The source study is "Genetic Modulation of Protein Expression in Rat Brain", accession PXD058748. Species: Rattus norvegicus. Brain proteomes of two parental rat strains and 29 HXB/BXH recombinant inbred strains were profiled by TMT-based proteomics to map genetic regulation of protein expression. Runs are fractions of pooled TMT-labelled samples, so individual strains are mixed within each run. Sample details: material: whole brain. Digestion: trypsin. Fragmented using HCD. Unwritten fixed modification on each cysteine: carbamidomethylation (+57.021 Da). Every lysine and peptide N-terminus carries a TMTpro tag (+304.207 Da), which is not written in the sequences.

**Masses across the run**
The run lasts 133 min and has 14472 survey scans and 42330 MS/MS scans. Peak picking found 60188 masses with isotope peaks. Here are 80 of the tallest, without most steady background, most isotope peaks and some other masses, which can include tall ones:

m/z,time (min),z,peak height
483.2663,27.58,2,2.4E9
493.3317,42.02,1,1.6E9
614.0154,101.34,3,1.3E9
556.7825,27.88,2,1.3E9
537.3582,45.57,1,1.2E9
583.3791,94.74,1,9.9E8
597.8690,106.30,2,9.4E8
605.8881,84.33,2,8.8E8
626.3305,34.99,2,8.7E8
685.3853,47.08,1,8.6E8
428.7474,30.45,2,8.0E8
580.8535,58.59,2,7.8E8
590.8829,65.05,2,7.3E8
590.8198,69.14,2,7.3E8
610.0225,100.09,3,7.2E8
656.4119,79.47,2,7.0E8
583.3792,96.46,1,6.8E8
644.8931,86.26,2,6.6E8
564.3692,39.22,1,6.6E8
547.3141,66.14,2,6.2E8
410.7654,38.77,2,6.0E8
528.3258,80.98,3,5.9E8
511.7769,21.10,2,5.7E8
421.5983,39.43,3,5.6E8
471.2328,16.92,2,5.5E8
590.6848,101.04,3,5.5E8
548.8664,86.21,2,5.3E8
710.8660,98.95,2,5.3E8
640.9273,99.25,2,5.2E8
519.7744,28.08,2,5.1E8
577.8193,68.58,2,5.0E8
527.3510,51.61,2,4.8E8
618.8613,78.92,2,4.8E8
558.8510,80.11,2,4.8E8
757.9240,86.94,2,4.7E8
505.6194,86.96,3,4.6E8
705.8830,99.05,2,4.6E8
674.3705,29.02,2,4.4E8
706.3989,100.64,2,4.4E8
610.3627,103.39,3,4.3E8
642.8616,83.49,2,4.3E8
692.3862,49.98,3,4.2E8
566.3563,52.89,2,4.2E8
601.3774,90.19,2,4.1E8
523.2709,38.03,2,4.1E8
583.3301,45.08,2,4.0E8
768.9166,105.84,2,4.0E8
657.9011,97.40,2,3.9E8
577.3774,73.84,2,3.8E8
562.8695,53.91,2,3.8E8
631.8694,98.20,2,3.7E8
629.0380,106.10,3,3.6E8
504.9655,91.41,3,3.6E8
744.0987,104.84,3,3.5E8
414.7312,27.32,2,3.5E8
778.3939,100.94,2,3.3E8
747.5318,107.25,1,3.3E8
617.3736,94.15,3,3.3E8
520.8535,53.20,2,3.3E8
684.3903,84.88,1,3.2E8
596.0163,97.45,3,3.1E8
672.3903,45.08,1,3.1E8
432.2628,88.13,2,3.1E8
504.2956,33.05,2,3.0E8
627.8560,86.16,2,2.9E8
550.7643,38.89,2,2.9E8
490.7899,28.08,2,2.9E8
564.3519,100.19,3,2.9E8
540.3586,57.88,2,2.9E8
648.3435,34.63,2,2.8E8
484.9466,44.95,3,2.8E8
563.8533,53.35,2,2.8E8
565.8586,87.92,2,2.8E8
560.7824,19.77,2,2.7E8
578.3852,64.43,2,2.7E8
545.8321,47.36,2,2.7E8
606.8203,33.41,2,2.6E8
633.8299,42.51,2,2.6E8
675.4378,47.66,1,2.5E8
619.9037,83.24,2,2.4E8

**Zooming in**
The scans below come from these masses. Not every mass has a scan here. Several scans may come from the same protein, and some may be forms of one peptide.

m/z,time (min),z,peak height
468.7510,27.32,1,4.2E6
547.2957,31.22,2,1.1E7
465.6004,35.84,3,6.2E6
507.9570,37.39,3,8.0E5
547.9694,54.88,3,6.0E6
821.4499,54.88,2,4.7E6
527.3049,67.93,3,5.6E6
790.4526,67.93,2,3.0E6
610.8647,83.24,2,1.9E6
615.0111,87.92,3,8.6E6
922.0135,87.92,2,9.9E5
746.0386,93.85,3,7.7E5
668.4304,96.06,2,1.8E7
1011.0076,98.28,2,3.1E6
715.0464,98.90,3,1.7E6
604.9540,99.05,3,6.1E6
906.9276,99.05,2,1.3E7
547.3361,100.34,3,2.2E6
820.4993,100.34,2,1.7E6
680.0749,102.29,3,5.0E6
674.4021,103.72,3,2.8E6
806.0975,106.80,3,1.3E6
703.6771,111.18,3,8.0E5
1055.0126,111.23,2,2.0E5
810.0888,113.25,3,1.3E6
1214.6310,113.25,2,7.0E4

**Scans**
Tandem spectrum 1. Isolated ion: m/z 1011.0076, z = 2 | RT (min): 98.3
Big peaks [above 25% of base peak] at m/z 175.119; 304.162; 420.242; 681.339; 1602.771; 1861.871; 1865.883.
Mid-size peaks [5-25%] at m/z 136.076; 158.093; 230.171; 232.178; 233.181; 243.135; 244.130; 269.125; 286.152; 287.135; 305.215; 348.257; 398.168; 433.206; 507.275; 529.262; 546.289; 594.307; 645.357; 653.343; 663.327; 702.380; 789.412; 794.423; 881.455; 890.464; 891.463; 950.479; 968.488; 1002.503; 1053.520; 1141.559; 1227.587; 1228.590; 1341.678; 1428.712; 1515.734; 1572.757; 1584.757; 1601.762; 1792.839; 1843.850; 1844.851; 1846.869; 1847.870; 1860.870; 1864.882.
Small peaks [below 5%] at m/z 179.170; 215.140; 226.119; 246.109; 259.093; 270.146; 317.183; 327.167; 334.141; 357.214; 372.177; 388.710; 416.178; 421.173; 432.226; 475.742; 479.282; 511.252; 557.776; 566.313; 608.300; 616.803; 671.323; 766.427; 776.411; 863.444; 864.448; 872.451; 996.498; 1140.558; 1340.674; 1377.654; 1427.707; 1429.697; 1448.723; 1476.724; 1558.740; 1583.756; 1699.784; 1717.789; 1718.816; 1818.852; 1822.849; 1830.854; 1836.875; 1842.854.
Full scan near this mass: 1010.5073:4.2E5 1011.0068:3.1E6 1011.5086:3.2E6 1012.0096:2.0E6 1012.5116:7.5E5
Interpretation: DSSSLSSYTSGVLEER
Reliability: confident
From: CDC42 effector protein (Rho GTPase binding) 4 (Predicted), isoform CRA_a (Cdc42ep4, A0A8I5Y758)
Labelled peaks: 175.12 -> y1 | 304.16 -> y2 | 433.21 -> y3 | 546.29 -> y4 | 645.36 -> y5 | 702.38 -> y6 | 789.41 -> y7 | 890.46 -> y8 | 1053.52 -> y9 | 1140.56 -> y10 | 1227.59 -> y11 | 1340.67 -> y12 | 1427.71 -> y13 | 1601.76 -> y15 | 420.24 -> b1 | 507.28 -> b2 | 594.31 -> b3 | 681.34 -> b4 | 794.42 -> b5 | 881.46 -> b6 | 968.49 -> b7 | 158.09 -> y1-NH3 | 286.15 -> y2-H2O | 287.14 -> y2-NH3 | 416.18 -> y3-NH3 | 529.26 -> y4-NH3 | 872.45 -> y8-H2O | 1583.76 -> y15-H2O | 663.33 -> b4-H2O | 776.41 -> b5-H2O | 863.44 -> b6-H2O | 950.48 -> b7-H2O | 479.28 -> a2 | 566.31 -> a3 | 653.34 -> a4 | 766.43 -> a5 | 215.14 -> internal LE-CO | 226.12 -> internal SGV-H2O | 243.14 -> internal LE | 244.13 -> internal SGV | 246.11 -> internal TSG | 259.09 -> internal EE | 357.21 -> internal SGVL | 372.18 -> internal LEE | 136.08 -> imm Y | 305.22 -> whole tag | 891.46 -> y8 13C

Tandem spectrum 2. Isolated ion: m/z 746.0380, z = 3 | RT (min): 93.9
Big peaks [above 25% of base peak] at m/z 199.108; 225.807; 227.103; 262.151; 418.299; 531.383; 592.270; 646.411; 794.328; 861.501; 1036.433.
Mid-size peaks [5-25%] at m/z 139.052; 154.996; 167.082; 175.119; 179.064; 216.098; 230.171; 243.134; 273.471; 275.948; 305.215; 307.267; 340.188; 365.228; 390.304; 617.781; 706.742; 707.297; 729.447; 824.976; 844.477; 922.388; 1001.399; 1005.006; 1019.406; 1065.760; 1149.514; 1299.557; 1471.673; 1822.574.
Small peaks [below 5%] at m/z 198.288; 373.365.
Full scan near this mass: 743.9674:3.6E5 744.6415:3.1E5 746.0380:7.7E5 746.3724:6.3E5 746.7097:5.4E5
Interpretation: LLDTNPEINQSDSQDSR
Reliability: confident
From: E3 ubiquitin-protein ligase TRIP12 (Trip12, F1LP64)
Labelled peaks: 175.12 -> y1 | 262.15 -> y2 | 592.27 -> y5 | 707.30 -> y6 | 794.33 -> y7 | 922.39 -> y8 | 1036.43 -> y9 | 1149.51 -> y10 | 418.30 -> b1 | 531.38 -> b2 | 646.41 -> b3 | 861.50 -> b5 | 1019.41 -> y9-NH3 | 729.45 -> b4-H2O | 844.48 -> b5-NH3 | 390.30 -> a1 | 199.11 -> internal PE-CO | 216.10 -> internal TN | 227.10 -> internal PE | 243.13 -> internal EI | 340.19 -> internal PEI | 305.22 -> whole tag

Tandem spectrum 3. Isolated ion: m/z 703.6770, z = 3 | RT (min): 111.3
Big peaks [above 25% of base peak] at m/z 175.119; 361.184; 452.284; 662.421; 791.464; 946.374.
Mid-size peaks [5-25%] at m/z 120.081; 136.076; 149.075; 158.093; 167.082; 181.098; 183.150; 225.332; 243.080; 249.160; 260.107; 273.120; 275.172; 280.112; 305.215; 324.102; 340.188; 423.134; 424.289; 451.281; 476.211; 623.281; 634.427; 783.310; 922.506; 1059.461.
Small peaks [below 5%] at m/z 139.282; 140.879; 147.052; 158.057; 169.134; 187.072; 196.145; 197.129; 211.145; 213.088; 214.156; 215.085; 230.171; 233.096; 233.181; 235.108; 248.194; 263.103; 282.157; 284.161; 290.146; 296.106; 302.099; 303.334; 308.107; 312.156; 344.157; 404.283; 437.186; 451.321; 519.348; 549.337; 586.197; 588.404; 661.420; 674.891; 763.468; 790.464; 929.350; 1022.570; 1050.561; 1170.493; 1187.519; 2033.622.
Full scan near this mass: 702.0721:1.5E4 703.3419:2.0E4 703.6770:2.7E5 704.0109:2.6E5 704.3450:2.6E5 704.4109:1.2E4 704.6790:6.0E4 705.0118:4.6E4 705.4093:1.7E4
Interpretation: FPLEMQIYCFDADR
Reliability: confident
From: Receptor-type tyrosine-protein phosphatase zeta (Ptprz1, Q62656)
Labelled peaks: 175.12 -> y1 | 290.15 -> y2 | 361.18 -> y3 | 181.10 -> y3 2+ | 476.21 -> y4 | 623.28 -> y5 | 783.31 -> y6 | 946.37 -> y7 | 1059.46 -> y8 | 1187.52 -> y9 | 452.28 -> b1 | 549.34 -> b2 | 662.42 -> b3 | 791.46 -> b4 | 922.51 -> b5 | 1050.56 -> b6 | 158.09 -> y1-NH3 | 273.12 -> y2-NH3 | 344.16 -> y3-NH3 | 929.35 -> y7-NH3 | 1170.49 -> y9-NH3 | 424.29 -> a1 | 634.43 -> a3 | 763.47 -> a4 | 1022.57 -> a6 | 183.15 -> internal PL-CO | 187.07 -> internal DA | 211.15 -> internal PL | 235.11 -> internal FD-CO | 260.11 -> internal MQ | 263.10 -> internal FD | 280.11 -> internal CF-CO | 296.11 -> internal YC-CO | 302.10 -> internal DAD | 308.11 -> internal CF | 324.10 -> internal YC | 340.19 -> internal PLE | 423.13 -> internal CFD | 437.19 -> internal IYC | 586.20 -> internal YCFD | 120.08 -> imm F | 136.08 -> imm Y | 305.22 -> whole tag

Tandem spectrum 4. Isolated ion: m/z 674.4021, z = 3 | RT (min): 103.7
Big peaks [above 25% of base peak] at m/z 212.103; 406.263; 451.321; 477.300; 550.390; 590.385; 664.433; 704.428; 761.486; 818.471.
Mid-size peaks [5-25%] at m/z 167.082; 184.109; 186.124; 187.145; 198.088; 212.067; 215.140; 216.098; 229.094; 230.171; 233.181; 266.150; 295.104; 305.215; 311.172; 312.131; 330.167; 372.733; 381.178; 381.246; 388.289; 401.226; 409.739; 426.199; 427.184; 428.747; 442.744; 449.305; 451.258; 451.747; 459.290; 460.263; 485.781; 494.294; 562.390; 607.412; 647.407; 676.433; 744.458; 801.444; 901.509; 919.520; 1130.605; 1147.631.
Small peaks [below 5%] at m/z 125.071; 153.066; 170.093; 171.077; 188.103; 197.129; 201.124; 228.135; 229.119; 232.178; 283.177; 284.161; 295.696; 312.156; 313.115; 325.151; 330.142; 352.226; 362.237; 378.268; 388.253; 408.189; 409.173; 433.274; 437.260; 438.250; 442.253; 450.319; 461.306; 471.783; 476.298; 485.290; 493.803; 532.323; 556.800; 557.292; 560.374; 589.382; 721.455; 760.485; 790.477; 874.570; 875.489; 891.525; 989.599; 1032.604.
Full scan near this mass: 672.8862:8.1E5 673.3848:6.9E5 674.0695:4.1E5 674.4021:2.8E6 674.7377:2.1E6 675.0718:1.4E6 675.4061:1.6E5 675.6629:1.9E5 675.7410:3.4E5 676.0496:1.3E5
Interpretation: TALNNTLDLPNVK
Reliability: confident
From: WASH complex subunit 5 (Washc5, A0A8I6AFP0)
Labelled peaks: 451.32 -> y1 | 550.39 -> y2 | 664.43 -> y3 | 761.49 -> y4 | 381.25 -> y4 2+ | 874.57 -> y5 | 989.60 -> y6 | 406.26 -> b1 | 477.30 -> b2 | 590.39 -> b3 | 704.43 -> b4 | 818.47 -> b5 | 919.52 -> b6 | 1032.60 -> b7 | 1147.63 -> b8 | 647.41 -> y3-NH3 | 744.46 -> y4-NH3 | 372.73 -> y4-NH3 2+ | 459.29 -> b2-H2O | 801.44 -> b5-NH3 | 901.51 -> b6-H2O | 1130.61 -> b8-NH3 | 378.27 -> a1 | 449.31 -> a2 | 562.39 -> a3 | 676.43 -> a4 | 790.48 -> a5 | 891.53 -> a6 | 184.11 -> internal PN-CO | 187.15 -> internal TL-CO | 188.10 -> internal NT-CO | 197.13 -> internal TL-H2O | 198.09 -> internal NT-H2O | 201.12 -> internal LD-CO | 212.10 -> internal PN | 215.14 -> internal TL | 216.10 -> internal NT | 228.14 -> internal LN | 229.09 -> internal NN | 229.12 -> internal LD | 311.17 -> internal PNV | 312.13 -> internal NNT-H2O | 312.16 -> internal TLD-H2O | 330.14 -> internal NNT | 330.17 -> internal TLD | 305.22 -> whole tag

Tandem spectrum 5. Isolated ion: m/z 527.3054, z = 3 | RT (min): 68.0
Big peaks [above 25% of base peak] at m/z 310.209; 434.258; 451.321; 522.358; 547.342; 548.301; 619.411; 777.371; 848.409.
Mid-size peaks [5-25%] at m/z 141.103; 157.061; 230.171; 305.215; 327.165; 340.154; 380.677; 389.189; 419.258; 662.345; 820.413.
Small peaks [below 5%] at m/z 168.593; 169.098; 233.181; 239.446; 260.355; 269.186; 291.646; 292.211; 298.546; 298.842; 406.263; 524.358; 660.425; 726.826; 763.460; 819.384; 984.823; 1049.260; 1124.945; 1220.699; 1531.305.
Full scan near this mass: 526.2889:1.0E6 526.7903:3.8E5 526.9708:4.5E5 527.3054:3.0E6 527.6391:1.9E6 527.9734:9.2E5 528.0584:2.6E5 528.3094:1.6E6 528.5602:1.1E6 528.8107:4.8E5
Interpretation: NENDAIPAK
Reliability: confident
From: Afadin (Afdn, O35889)
Labelled peaks: 451.32 -> y1 | 522.36 -> y2 | 619.41 -> y3 | 310.21 -> y3 2+ | 419.26 -> b1 | 548.30 -> b2 | 662.35 -> b3 | 777.37 -> b4 | 848.41 -> b5 | 820.41 -> a5 | 141.10 -> internal PA-CO | 169.10 -> internal PA | 305.22 -> whole tag

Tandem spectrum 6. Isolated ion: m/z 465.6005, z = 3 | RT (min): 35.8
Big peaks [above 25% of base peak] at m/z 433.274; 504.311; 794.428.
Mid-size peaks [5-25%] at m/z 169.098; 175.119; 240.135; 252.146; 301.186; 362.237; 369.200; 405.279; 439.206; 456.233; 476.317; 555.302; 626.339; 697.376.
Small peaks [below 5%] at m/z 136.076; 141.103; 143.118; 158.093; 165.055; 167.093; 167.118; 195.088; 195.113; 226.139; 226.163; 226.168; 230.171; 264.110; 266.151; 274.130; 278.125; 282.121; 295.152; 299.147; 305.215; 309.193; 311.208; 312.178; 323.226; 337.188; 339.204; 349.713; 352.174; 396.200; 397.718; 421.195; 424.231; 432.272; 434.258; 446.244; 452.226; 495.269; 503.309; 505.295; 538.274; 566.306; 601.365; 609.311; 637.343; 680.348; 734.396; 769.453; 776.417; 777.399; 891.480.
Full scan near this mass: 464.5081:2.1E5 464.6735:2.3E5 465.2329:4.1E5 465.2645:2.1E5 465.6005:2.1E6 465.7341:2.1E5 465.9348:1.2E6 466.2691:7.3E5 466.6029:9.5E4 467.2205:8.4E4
Interpretation: GAAPPAAVSGHR
Reliability: confident
From: Microtubule-associated protein 1A (Map1a, P34926)
Labelled peaks: 175.12 -> y1 | 312.18 -> y2 | 369.20 -> y3 | 456.23 -> y4 | 555.30 -> y5 | 626.34 -> y6 | 697.38 -> y7 | 794.43 -> y8 | 397.72 -> y8 2+ | 891.48 -> y9 | 446.24 -> y9 2+ | 362.24 -> b1 | 433.27 -> b2 | 504.31 -> b3 | 601.37 -> b4 | 769.45 -> b6 | 158.09 -> y1-NH3 | 295.15 -> y2-NH3 | 352.17 -> y3-NH3 | 439.21 -> y4-NH3 | 538.27 -> y5-NH3 | 609.31 -> y6-NH3 | 680.35 -> y7-NH3 | 776.42 -> y8-H2O | 777.40 -> y8-NH3 | 405.28 -> a2 | 476.32 -> a3 | 141.10 -> internal AP-CO | 167.09 -> internal GH-CO | 167.12 -> internal PP-CO | 169.10 -> internal AP | 195.09 -> internal GH | 195.11 -> internal PP | 240.14 -> internal AAP | 264.11 -> internal SGH-H2O | 266.15 -> internal APP | 282.12 -> internal SGH | 337.19 -> internal AAPP | 339.20 -> internal PAAV | 305.22 -> whole tag

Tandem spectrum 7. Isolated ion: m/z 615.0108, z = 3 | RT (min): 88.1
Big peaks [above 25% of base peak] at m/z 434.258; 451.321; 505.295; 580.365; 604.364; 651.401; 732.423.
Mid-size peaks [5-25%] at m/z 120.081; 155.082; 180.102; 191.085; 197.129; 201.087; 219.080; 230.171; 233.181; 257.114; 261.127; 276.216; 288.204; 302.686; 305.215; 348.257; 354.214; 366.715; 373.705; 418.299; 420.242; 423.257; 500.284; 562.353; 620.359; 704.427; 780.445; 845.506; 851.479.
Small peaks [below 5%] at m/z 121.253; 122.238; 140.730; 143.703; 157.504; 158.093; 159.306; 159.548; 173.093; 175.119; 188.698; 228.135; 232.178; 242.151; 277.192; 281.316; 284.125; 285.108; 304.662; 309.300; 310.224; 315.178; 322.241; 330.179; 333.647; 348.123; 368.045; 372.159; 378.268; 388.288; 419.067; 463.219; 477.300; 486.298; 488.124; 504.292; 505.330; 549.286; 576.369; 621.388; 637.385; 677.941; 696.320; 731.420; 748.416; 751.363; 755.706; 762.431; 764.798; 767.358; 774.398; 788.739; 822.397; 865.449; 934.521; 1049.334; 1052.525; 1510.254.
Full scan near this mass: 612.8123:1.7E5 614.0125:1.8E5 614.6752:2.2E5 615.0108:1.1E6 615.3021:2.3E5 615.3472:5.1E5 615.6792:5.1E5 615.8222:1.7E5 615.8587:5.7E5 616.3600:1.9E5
Interpretation: EAVQLM(+15.99)AEAEK
Reliability: confident
From: Beta-soluble NSF attachment protein (Napb, P85969)
Labelled peaks: 451.32 -> y1 | 580.37 -> y2 | 651.40 -> y3 | 780.45 -> y4 | 851.48 -> y5 | 434.26 -> b1 | 505.30 -> b2 | 604.36 -> b3 | 732.42 -> b4 | 845.51 -> b5 | 562.35 -> y2-H2O | 762.43 -> y4-H2O | 934.52 -> y6-CH4SO | 477.30 -> a2 | 576.37 -> a3 | 704.43 -> a4 | 173.09 -> internal AE-CO | 191.09 -> internal M(+15.99)A-CO | 201.09 -> internal AE | 219.08 -> internal M(+15.99)A | 228.14 -> internal VQ | 242.15 -> internal QL | 261.13 -> internal LM(+15.99) | 348.12 -> internal M(+15.99)AE | 305.22 -> whole tag

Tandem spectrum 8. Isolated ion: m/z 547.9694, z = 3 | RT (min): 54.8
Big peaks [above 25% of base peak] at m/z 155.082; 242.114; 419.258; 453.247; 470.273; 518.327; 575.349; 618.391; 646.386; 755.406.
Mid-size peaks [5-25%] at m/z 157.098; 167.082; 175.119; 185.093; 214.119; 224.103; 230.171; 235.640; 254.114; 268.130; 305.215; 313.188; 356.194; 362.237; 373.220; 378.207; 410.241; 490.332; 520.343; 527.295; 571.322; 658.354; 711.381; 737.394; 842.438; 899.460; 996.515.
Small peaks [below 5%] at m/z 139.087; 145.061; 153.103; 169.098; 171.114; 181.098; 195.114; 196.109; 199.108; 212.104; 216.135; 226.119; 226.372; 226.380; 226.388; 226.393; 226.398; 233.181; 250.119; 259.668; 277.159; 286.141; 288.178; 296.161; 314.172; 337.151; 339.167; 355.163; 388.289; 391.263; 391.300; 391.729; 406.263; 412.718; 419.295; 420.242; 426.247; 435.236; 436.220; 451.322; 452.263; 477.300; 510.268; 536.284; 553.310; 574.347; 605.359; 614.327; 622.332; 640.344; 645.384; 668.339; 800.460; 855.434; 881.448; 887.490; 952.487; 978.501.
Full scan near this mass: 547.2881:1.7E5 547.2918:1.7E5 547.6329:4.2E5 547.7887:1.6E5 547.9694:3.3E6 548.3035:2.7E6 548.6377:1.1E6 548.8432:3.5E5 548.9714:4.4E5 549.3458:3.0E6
Interpretation: GGVGAPGSPSTPPTR
Reliability: confident
From: Protein phosphatase 1H (Ppm1h, Q5M821)
Labelled peaks: 175.12 -> y1 | 373.22 -> y3 | 470.27 -> y4 | 235.64 -> y4 2+ | 571.32 -> y5 | 658.35 -> y6 | 755.41 -> y7 | 378.21 -> y7 2+ | 842.44 -> y8 | 899.46 -> y9 | 996.52 -> y10 | 362.24 -> b1 | 419.26 -> b2 | 518.33 -> b3 | 575.35 -> b4 | 646.39 -> b5 | 800.46 -> b7 | 887.49 -> b8 | 356.19 -> y3-NH3 | 452.26 -> y4-H2O | 453.25 -> y4-NH3 | 553.31 -> y5-H2O | 277.16 -> y5-H2O 2+ | 640.34 -> y6-H2O | 737.39 -> y7-H2O | 412.72 -> y8-H2O 2+ | 881.45 -> y9-H2O | 978.50 -> y10-H2O | 391.26 -> a2 | 490.33 -> a3 | 618.39 -> a5 | 145.06 -> internal GS | 155.08 -> internal PG | 157.10 -> internal GV | 167.08 -> internal SP-H2O | 169.10 -> internal AP | 171.11 -> internal TP-CO | 181.10 -> internal TP-H2O | 185.09 -> internal SP | 195.11 -> internal PP | 199.11 -> internal TP | 214.12 -> internal GVG | 224.10 -> internal PGS-H2O | 226.12 -> internal GAP | 242.11 -> internal PGS | 268.13 -> internal PST-H2O | 286.14 -> internal PST | 296.16 -> internal TPP | 339.17 -> internal PGSP | 305.22 -> whole tag

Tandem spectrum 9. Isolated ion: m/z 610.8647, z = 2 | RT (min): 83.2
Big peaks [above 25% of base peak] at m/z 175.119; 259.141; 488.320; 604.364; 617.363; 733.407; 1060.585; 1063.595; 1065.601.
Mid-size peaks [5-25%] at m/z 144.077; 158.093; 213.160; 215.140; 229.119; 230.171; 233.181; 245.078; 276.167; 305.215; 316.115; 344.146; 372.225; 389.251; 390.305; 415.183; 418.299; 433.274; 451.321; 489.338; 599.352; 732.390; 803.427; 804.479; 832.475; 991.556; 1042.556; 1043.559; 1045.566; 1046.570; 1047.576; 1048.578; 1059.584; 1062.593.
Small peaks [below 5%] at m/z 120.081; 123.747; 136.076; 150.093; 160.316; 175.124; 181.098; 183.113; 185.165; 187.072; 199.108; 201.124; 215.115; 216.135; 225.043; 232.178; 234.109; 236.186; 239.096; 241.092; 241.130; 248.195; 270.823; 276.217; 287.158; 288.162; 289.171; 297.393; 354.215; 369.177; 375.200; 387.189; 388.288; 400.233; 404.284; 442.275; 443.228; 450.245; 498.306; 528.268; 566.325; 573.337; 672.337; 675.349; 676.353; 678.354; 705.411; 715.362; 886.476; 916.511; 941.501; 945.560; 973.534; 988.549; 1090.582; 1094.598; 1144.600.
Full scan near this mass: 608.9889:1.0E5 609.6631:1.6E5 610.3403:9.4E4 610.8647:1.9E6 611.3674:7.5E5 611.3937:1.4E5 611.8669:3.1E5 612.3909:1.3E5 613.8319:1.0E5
Interpretation: LADEVITR
Reliability: confident
From: DDB1- and CUL4-associated factor 6 (Dcaf6, A0A8I5ZQH9)
Labelled peaks: 175.12 -> y1 | 276.17 -> y2 | 389.25 -> y3 | 488.32 -> y4 | 617.36 -> y5 | 732.39 -> y6 | 803.43 -> y7 | 418.30 -> b1 | 489.34 -> b2 | 604.36 -> b3 | 733.41 -> b4 | 832.48 -> b5 | 945.56 -> b6 | 158.09 -> y1-NH3 | 259.14 -> y2-NH3 | 372.23 -> y3-NH3 | 599.35 -> y5-H2O | 715.36 -> y6-NH3 | 390.31 -> a1 | 705.41 -> a4 | 804.48 -> a5 | 185.17 -> internal VI-CO | 187.07 -> internal AD | 201.12 -> internal EV-CO | 213.16 -> internal VI | 215.14 -> internal IT | 229.12 -> internal EV | 245.08 -> internal DE | 316.12 -> internal ADE | 344.15 -> internal DEV | 415.18 -> internal ADEV | 305.22 -> whole tag

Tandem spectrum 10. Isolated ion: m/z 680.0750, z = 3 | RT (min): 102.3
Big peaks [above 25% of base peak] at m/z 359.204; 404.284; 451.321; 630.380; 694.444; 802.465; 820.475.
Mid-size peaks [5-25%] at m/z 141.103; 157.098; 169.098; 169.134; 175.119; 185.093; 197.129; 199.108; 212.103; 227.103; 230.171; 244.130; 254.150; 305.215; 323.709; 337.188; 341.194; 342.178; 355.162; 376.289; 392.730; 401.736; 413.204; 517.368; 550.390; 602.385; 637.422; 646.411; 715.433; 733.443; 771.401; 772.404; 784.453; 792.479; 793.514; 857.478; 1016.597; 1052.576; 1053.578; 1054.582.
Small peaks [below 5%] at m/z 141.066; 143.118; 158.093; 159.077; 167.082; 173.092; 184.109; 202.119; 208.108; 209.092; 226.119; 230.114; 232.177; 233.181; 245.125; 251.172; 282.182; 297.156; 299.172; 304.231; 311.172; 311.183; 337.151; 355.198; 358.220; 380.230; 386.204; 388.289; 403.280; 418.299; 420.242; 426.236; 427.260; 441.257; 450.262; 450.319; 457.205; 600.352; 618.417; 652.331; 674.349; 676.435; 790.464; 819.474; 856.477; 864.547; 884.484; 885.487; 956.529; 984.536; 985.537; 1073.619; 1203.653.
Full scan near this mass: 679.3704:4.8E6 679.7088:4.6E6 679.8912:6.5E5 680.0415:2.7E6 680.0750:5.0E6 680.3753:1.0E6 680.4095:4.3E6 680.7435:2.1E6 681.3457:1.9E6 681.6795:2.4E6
Interpretation: VLESSPVGTAVGSVK
Reliability: confident
From: Cadherin 10 (Cdh10, F1LR98)
Labelled peaks: 451.32 -> y1 | 550.39 -> y2 | 637.42 -> y3 | 694.44 -> y4 | 793.51 -> y5 | 864.55 -> y6 | 404.28 -> b1 | 517.37 -> b2 | 646.41 -> b3 | 733.44 -> b4 | 820.48 -> b5 | 1016.60 -> b7 | 1073.62 -> b8 | 676.44 -> y4-H2O | 715.43 -> b4-H2O | 802.47 -> b5-H2O | 376.29 -> a1 | 618.42 -> a3 | 792.48 -> a5 | 141.07 -> internal GT-H2O | 157.10 -> internal VG | 159.08 -> internal GT | 167.08 -> internal SP-H2O | 169.13 -> internal PV-CO | 173.09 -> internal TA | 185.09 -> internal SP | 197.13 -> internal PV | 212.10 -> internal GTA-H2O | 226.12 -> internal VGS-H2O | 230.11 -> internal GTA | 244.13 -> internal VGS | 254.15 -> internal PVG | 355.20 -> internal PVGT | 426.24 -> internal PVGTA | 305.22 -> whole tag
Probable second peptide in the scan: VPEPEQPALPSLDPSR, 3+, precursor 679.37. Ions: 175.12 -> y1 | 359.20 -> y3 | 630.38 -> b3 | 674.35 -> y6 | 771.40 -> y7 | 856.48 -> b5 | 884.48 -> y8 | 984.54 -> b6 | 1052.58 -> y10

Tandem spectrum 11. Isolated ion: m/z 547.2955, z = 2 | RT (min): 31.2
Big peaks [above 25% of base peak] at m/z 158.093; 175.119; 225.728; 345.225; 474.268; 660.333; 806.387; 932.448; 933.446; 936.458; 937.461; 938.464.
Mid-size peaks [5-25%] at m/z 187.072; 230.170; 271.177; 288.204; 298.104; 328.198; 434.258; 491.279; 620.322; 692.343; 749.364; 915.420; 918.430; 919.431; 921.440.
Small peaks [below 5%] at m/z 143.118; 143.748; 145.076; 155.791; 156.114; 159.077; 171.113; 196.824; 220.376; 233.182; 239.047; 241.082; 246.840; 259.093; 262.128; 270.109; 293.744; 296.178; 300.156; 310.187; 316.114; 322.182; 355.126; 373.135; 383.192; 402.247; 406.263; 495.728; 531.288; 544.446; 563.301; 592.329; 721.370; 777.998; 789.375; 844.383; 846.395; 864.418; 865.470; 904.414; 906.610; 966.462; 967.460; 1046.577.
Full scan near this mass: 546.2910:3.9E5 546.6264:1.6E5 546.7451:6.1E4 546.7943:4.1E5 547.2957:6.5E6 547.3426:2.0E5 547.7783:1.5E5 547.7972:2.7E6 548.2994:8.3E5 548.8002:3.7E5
Interpretation: EGEEGLR
Reliability: probable
From: Teneurin transmembrane protein 4 (Tenm4, A0ABK0LJN5)
Labelled peaks: 175.12 -> y1 | 288.20 -> y2 | 345.23 -> y3 | 474.27 -> y4 | 660.33 -> y6 | 434.26 -> b1 | 491.28 -> b2 | 620.32 -> b3 | 749.36 -> b4 | 806.39 -> b5 | 158.09 -> y1-NH3 | 271.18 -> y2-NH3 | 328.20 -> y3-NH3 | 406.26 -> a1 | 592.33 -> a3 | 721.37 -> a4 | 143.12 -> internal GL-CO | 159.08 -> internal GE-CO | 171.11 -> internal GL | 187.07 -> internal GE | 241.08 -> internal EE-H2O | 259.09 -> internal EE | 298.10 -> internal GEE-H2O | 300.16 -> internal EGL | 316.11 -> internal GEE | 373.14 -> internal GEEG

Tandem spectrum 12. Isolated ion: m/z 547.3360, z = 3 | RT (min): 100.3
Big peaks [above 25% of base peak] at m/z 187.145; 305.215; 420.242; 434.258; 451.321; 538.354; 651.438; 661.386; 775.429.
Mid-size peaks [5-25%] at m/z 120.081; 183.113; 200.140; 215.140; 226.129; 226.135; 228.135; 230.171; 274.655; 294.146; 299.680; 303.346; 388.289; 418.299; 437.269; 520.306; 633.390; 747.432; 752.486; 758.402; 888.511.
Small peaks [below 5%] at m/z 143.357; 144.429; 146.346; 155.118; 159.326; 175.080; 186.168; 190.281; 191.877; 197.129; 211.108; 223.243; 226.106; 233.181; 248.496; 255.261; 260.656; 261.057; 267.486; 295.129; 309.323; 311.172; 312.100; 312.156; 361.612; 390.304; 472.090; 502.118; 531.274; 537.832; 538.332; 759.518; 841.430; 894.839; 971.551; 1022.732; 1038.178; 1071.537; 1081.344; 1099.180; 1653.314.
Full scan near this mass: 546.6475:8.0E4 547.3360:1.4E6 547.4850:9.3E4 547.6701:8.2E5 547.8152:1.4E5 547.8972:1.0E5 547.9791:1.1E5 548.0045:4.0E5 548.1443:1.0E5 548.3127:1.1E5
Interpretation: DQLNITLSK
Reliability: confident
From: Vacuolar protein sorting 13 homolog A (Vps13a, A0A8I5ZVN0)
Labelled peaks: 451.32 -> y1 | 538.35 -> y2 | 651.44 -> y3 | 752.49 -> y4 | 420.24 -> b1 | 661.39 -> b3 | 775.43 -> b4 | 888.51 -> b5 | 531.27 -> b2-NH3 | 758.40 -> b4-NH3 | 971.55 -> b6-H2O | 520.31 -> a2 | 633.39 -> a3 | 747.43 -> a4 | 187.15 -> internal IT-CO | 197.13 -> internal IT-H2O | 200.14 -> internal LN-CO | 215.14 -> internal IT | 228.14 -> internal LN | 305.22 -> whole tag

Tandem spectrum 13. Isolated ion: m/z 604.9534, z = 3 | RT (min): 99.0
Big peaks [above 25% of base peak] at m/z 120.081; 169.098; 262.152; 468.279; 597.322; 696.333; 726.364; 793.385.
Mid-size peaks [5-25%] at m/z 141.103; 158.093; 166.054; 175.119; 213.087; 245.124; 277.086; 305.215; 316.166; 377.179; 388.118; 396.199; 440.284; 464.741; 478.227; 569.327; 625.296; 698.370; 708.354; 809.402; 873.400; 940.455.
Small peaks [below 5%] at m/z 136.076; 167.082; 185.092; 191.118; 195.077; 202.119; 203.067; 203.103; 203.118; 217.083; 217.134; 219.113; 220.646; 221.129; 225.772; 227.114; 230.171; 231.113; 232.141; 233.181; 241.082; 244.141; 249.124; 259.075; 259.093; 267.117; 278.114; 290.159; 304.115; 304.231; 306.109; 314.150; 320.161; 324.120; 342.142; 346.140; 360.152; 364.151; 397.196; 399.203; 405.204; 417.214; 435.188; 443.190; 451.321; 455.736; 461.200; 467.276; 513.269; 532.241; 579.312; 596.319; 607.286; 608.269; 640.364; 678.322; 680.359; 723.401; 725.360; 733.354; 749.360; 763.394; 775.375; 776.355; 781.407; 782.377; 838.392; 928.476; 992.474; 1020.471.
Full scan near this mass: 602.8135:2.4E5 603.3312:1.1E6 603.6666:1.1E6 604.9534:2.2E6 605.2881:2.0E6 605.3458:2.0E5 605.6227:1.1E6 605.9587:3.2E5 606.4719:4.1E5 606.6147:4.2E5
Interpretation: YEEM(+15.99)FPAFTDSR
Reliability: confident
From: Beta-soluble NSF attachment protein (Napb, P85969)
Labelled peaks: 175.12 -> y1 | 262.15 -> y2 | 377.18 -> y3 | 478.23 -> y4 | 625.30 -> y5 | 696.33 -> y6 | 793.39 -> y7 | 397.20 -> y7 2+ | 940.46 -> y8 | 468.28 -> b1 | 597.32 -> b2 | 726.36 -> b3 | 873.40 -> b4 | 1020.47 -> b5 | 158.09 -> y1-NH3 | 244.14 -> y2-H2O | 245.12 -> y2-NH3 | 360.15 -> y3-NH3 | 461.20 -> y4-NH3 | 607.29 -> y5-H2O | 608.27 -> y5-NH3 | 678.32 -> y6-H2O | 775.38 -> y7-H2O | 776.36 -> y7-NH3 | 579.31 -> b2-H2O | 708.35 -> b3-H2O | 809.40 -> b4-CH4SO | 440.28 -> a1 | 569.33 -> a2 | 698.37 -> a3 | 992.47 -> a5 | 141.10 -> internal PA-CO | 169.10 -> internal PA | 191.12 -> internal AF-CO | 203.07 -> internal DS | 217.08 -> internal TD | 219.11 -> internal AF | 221.13 -> internal FT-CO | 231.11 -> internal FT-H2O | 241.08 -> internal EE-H2O | 249.12 -> internal FT | 259.08 -> internal EM(+15.99)-H2O | 259.09 -> internal EE | 277.09 -> internal EM(+15.99) | 304.12 -> internal TDS | 316.17 -> internal FPA | 320.16 -> internal AFT | 346.14 -> internal FTD-H2O | 364.15 -> internal FTD | 417.21 -> internal PAFT | 435.19 -> internal AFTD | 532.24 -> internal PAFTD | 120.08 -> imm F | 136.08 -> imm Y | 305.22 -> whole tag

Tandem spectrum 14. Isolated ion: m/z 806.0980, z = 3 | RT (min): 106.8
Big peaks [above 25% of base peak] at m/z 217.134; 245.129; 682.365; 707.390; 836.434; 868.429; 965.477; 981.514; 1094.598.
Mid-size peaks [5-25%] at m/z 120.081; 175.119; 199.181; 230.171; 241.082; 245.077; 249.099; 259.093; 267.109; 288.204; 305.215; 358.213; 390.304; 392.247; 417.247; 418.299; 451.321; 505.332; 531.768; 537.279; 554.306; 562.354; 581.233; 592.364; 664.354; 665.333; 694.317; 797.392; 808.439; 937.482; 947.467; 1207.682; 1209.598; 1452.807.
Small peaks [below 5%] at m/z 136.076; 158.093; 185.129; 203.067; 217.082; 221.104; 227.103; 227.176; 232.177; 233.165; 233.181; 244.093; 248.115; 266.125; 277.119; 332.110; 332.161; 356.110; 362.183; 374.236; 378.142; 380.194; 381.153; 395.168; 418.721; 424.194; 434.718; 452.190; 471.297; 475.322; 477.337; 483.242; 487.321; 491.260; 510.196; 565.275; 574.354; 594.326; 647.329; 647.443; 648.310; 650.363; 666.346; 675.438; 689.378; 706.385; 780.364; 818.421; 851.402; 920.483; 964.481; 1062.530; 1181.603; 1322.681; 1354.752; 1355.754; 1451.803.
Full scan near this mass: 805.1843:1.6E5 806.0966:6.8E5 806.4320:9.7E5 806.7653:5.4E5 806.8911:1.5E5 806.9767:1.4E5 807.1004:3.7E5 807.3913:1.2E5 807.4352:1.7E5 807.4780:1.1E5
Interpretation: SLSDEEPFLILADQHEIR
Reliability: confident
From: LDL receptor related protein 1B (Lrp1b, F1M443)
Labelled peaks: 175.12 -> y1 | 288.20 -> y2 | 417.25 -> y3 | 554.31 -> y4 | 682.37 -> y5 | 797.39 -> y6 | 868.43 -> y7 | 434.72 -> y7 2+ | 981.51 -> y8 | 491.26 -> y8 2+ | 1094.60 -> y9 | 1207.68 -> y10 | 1354.75 -> y11 | 1451.80 -> y12 | 392.25 -> b1 | 505.33 -> b2 | 592.36 -> b3 | 707.39 -> b4 | 836.43 -> b5 | 965.48 -> b6 | 1062.53 -> b7 | 1209.60 -> b8 | 1322.68 -> b9 | 158.09 -> y1-NH3 | 537.28 -> y4-NH3 | 664.35 -> y5-H2O | 665.33 -> y5-NH3 | 780.36 -> y6-NH3 | 851.40 -> y7-NH3 | 964.48 -> y8-NH3 | 487.32 -> b2-H2O | 574.35 -> b3-H2O | 689.38 -> b4-H2O | 818.42 -> b5-H2O | 947.47 -> b6-H2O | 477.34 -> a2 | 808.44 -> a5 | 937.48 -> a6 | 1181.60 -> a8 | 185.13 -> internal LA | 199.18 -> internal LI-CO | 203.07 -> internal SD | 217.08 -> internal DE-CO | 217.13 -> internal PF-CO | 227.10 -> internal EP | 227.18 -> internal LI | 241.08 -> internal EE-H2O | 244.09 -> internal DQ | 245.08 -> internal DE | 245.13 -> internal PF | 249.10 -> internal HE-H2O | 259.09 -> internal EE | 266.13 -> internal QH | 267.11 -> internal HE | 332.11 -> internal SDE | 358.21 -> internal PFL | 362.18 -> internal HEI-H2O | 380.19 -> internal HEI | 381.15 -> internal DQH | 395.17 -> internal QHE | 452.19 -> internal ADQH | 471.30 -> internal PFLI | 510.20 -> internal DQHE | 120.08 -> imm F | 305.22 -> whole tag | 1355.75 -> y11 13C | 1452.81 -> y12 13C

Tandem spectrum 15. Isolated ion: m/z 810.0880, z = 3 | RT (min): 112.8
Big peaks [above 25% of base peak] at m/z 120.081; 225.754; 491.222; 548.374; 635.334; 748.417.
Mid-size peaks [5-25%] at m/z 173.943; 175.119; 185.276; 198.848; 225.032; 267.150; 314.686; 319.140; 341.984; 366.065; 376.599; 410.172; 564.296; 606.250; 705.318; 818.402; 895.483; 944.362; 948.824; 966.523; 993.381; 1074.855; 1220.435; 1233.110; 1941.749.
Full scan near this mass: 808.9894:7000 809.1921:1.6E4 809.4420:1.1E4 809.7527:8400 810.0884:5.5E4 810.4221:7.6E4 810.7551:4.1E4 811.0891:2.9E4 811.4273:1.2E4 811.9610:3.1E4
Interpretation: GDSALFAVNGFNILVDGGSDR
Reliability: confident
From: Microtubule-associated protein 1A (Map1a, P34926)
Labelled peaks: 175.12 -> y1 | 491.22 -> y5 | 606.25 -> y6 | 705.32 -> y7 | 818.40 -> y8 | 564.30 -> b3 | 635.33 -> b4 | 748.42 -> b5 | 895.48 -> b6 | 966.52 -> b7 | 319.14 -> internal NGF | 120.08 -> imm F

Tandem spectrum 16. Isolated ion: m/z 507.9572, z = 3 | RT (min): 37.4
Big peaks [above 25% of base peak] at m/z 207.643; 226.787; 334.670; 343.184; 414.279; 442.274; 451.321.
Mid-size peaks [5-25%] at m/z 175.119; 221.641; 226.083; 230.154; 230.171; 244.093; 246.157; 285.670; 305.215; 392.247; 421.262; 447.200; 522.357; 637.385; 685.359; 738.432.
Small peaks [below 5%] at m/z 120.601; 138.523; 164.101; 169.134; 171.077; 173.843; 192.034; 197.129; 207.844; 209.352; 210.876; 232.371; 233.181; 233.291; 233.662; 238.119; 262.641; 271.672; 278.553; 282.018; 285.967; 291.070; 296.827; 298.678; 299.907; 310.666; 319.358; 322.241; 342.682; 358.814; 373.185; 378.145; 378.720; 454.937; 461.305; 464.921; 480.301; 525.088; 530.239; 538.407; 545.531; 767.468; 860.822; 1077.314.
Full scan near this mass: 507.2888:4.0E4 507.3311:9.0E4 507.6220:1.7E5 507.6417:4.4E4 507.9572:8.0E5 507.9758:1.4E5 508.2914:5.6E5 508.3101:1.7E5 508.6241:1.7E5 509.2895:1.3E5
Interpretation: HQDVTDAK
Reliability: probable
From: Enhancer of polycomb homolog (Epc1, A0A8I6GEL3)
Labelled peaks: 451.32 -> y1 | 522.36 -> y2 | 637.39 -> y3 | 738.43 -> y4 | 442.27 -> b1 | 221.64 -> b1 2+ | 285.67 -> b2 2+ | 685.36 -> b3 | 343.18 -> b3 2+ | 334.67 -> b3-NH3 2+ | 414.28 -> a1 | 244.09 -> internal QD | 305.22 -> whole tag

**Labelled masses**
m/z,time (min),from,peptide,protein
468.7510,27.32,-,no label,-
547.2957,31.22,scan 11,EGEEGLR,Tenm4
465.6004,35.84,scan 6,GAAPPAAVSGHR,Map1a
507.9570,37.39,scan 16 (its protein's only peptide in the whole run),HQDVTDAK,Epc1 (rests on one peptide)
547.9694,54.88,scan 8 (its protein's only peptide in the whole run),GGVGAPGSPSTPPTR,Ppm1h (rests on one peptide)
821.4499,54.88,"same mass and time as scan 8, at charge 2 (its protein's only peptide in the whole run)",GGVGAPGSPSTPPTR,Ppm1h (rests on one peptide)
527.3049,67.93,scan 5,NENDAIPAK,Afdn
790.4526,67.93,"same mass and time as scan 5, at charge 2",NENDAIPAK,Afdn
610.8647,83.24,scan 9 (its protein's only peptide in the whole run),LADEVITR,Dcaf6 (rests on one peptide)
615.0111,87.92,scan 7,EAVQLM(+15.99)AEAEK,Napb
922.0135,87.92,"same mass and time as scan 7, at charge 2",EAVQLM(+15.99)AEAEK,Napb
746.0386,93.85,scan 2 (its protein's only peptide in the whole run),LLDTNPEINQSDSQDSR,Trip12 (rests on one peptide)
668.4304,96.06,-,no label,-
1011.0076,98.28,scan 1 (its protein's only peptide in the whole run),DSSSLSSYTSGVLEER,Cdc42ep4 (rests on one peptide)
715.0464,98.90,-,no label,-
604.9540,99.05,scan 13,YEEM(+15.99)FPAFTDSR,Napb
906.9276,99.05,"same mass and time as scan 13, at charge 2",YEEM(+15.99)FPAFTDSR,Napb
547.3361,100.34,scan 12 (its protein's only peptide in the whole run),DQLNITLSK,Vps13a (rests on one peptide)
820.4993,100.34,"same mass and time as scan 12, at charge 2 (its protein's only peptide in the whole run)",DQLNITLSK,Vps13a (rests on one peptide)
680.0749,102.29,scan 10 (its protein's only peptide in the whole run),VLESSPVGTAVGSVK,Cdh10 (rests on one peptide)
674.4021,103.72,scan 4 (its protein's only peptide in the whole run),TALNNTLDLPNVK,Washc5 (rests on one peptide)
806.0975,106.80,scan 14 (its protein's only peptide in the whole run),SLSDEEPFLILADQHEIR,Lrp1b (rests on one peptide)
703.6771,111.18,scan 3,FPLEMQIYCFDADR,Ptprz1
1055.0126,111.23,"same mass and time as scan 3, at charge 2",FPLEMQIYCFDADR,Ptprz1
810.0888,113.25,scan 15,GDSALFAVNGFNILVDGGSDR,Map1a
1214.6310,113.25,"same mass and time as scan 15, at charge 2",GDSALFAVNGFNILVDGGSDR,Map1a

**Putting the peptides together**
- Scans 6 and 15: 2 peptides of Microtubule-associated protein 1A (Map1a, P34926). These scans cover residues 48-68 and 510-521 of its 2774 residues.
- Scans 7 and 13: 2 peptides of Beta-soluble NSF attachment protein (Napb, P85969). These scans cover residues 9-19 and 227-238 of its 297 residues.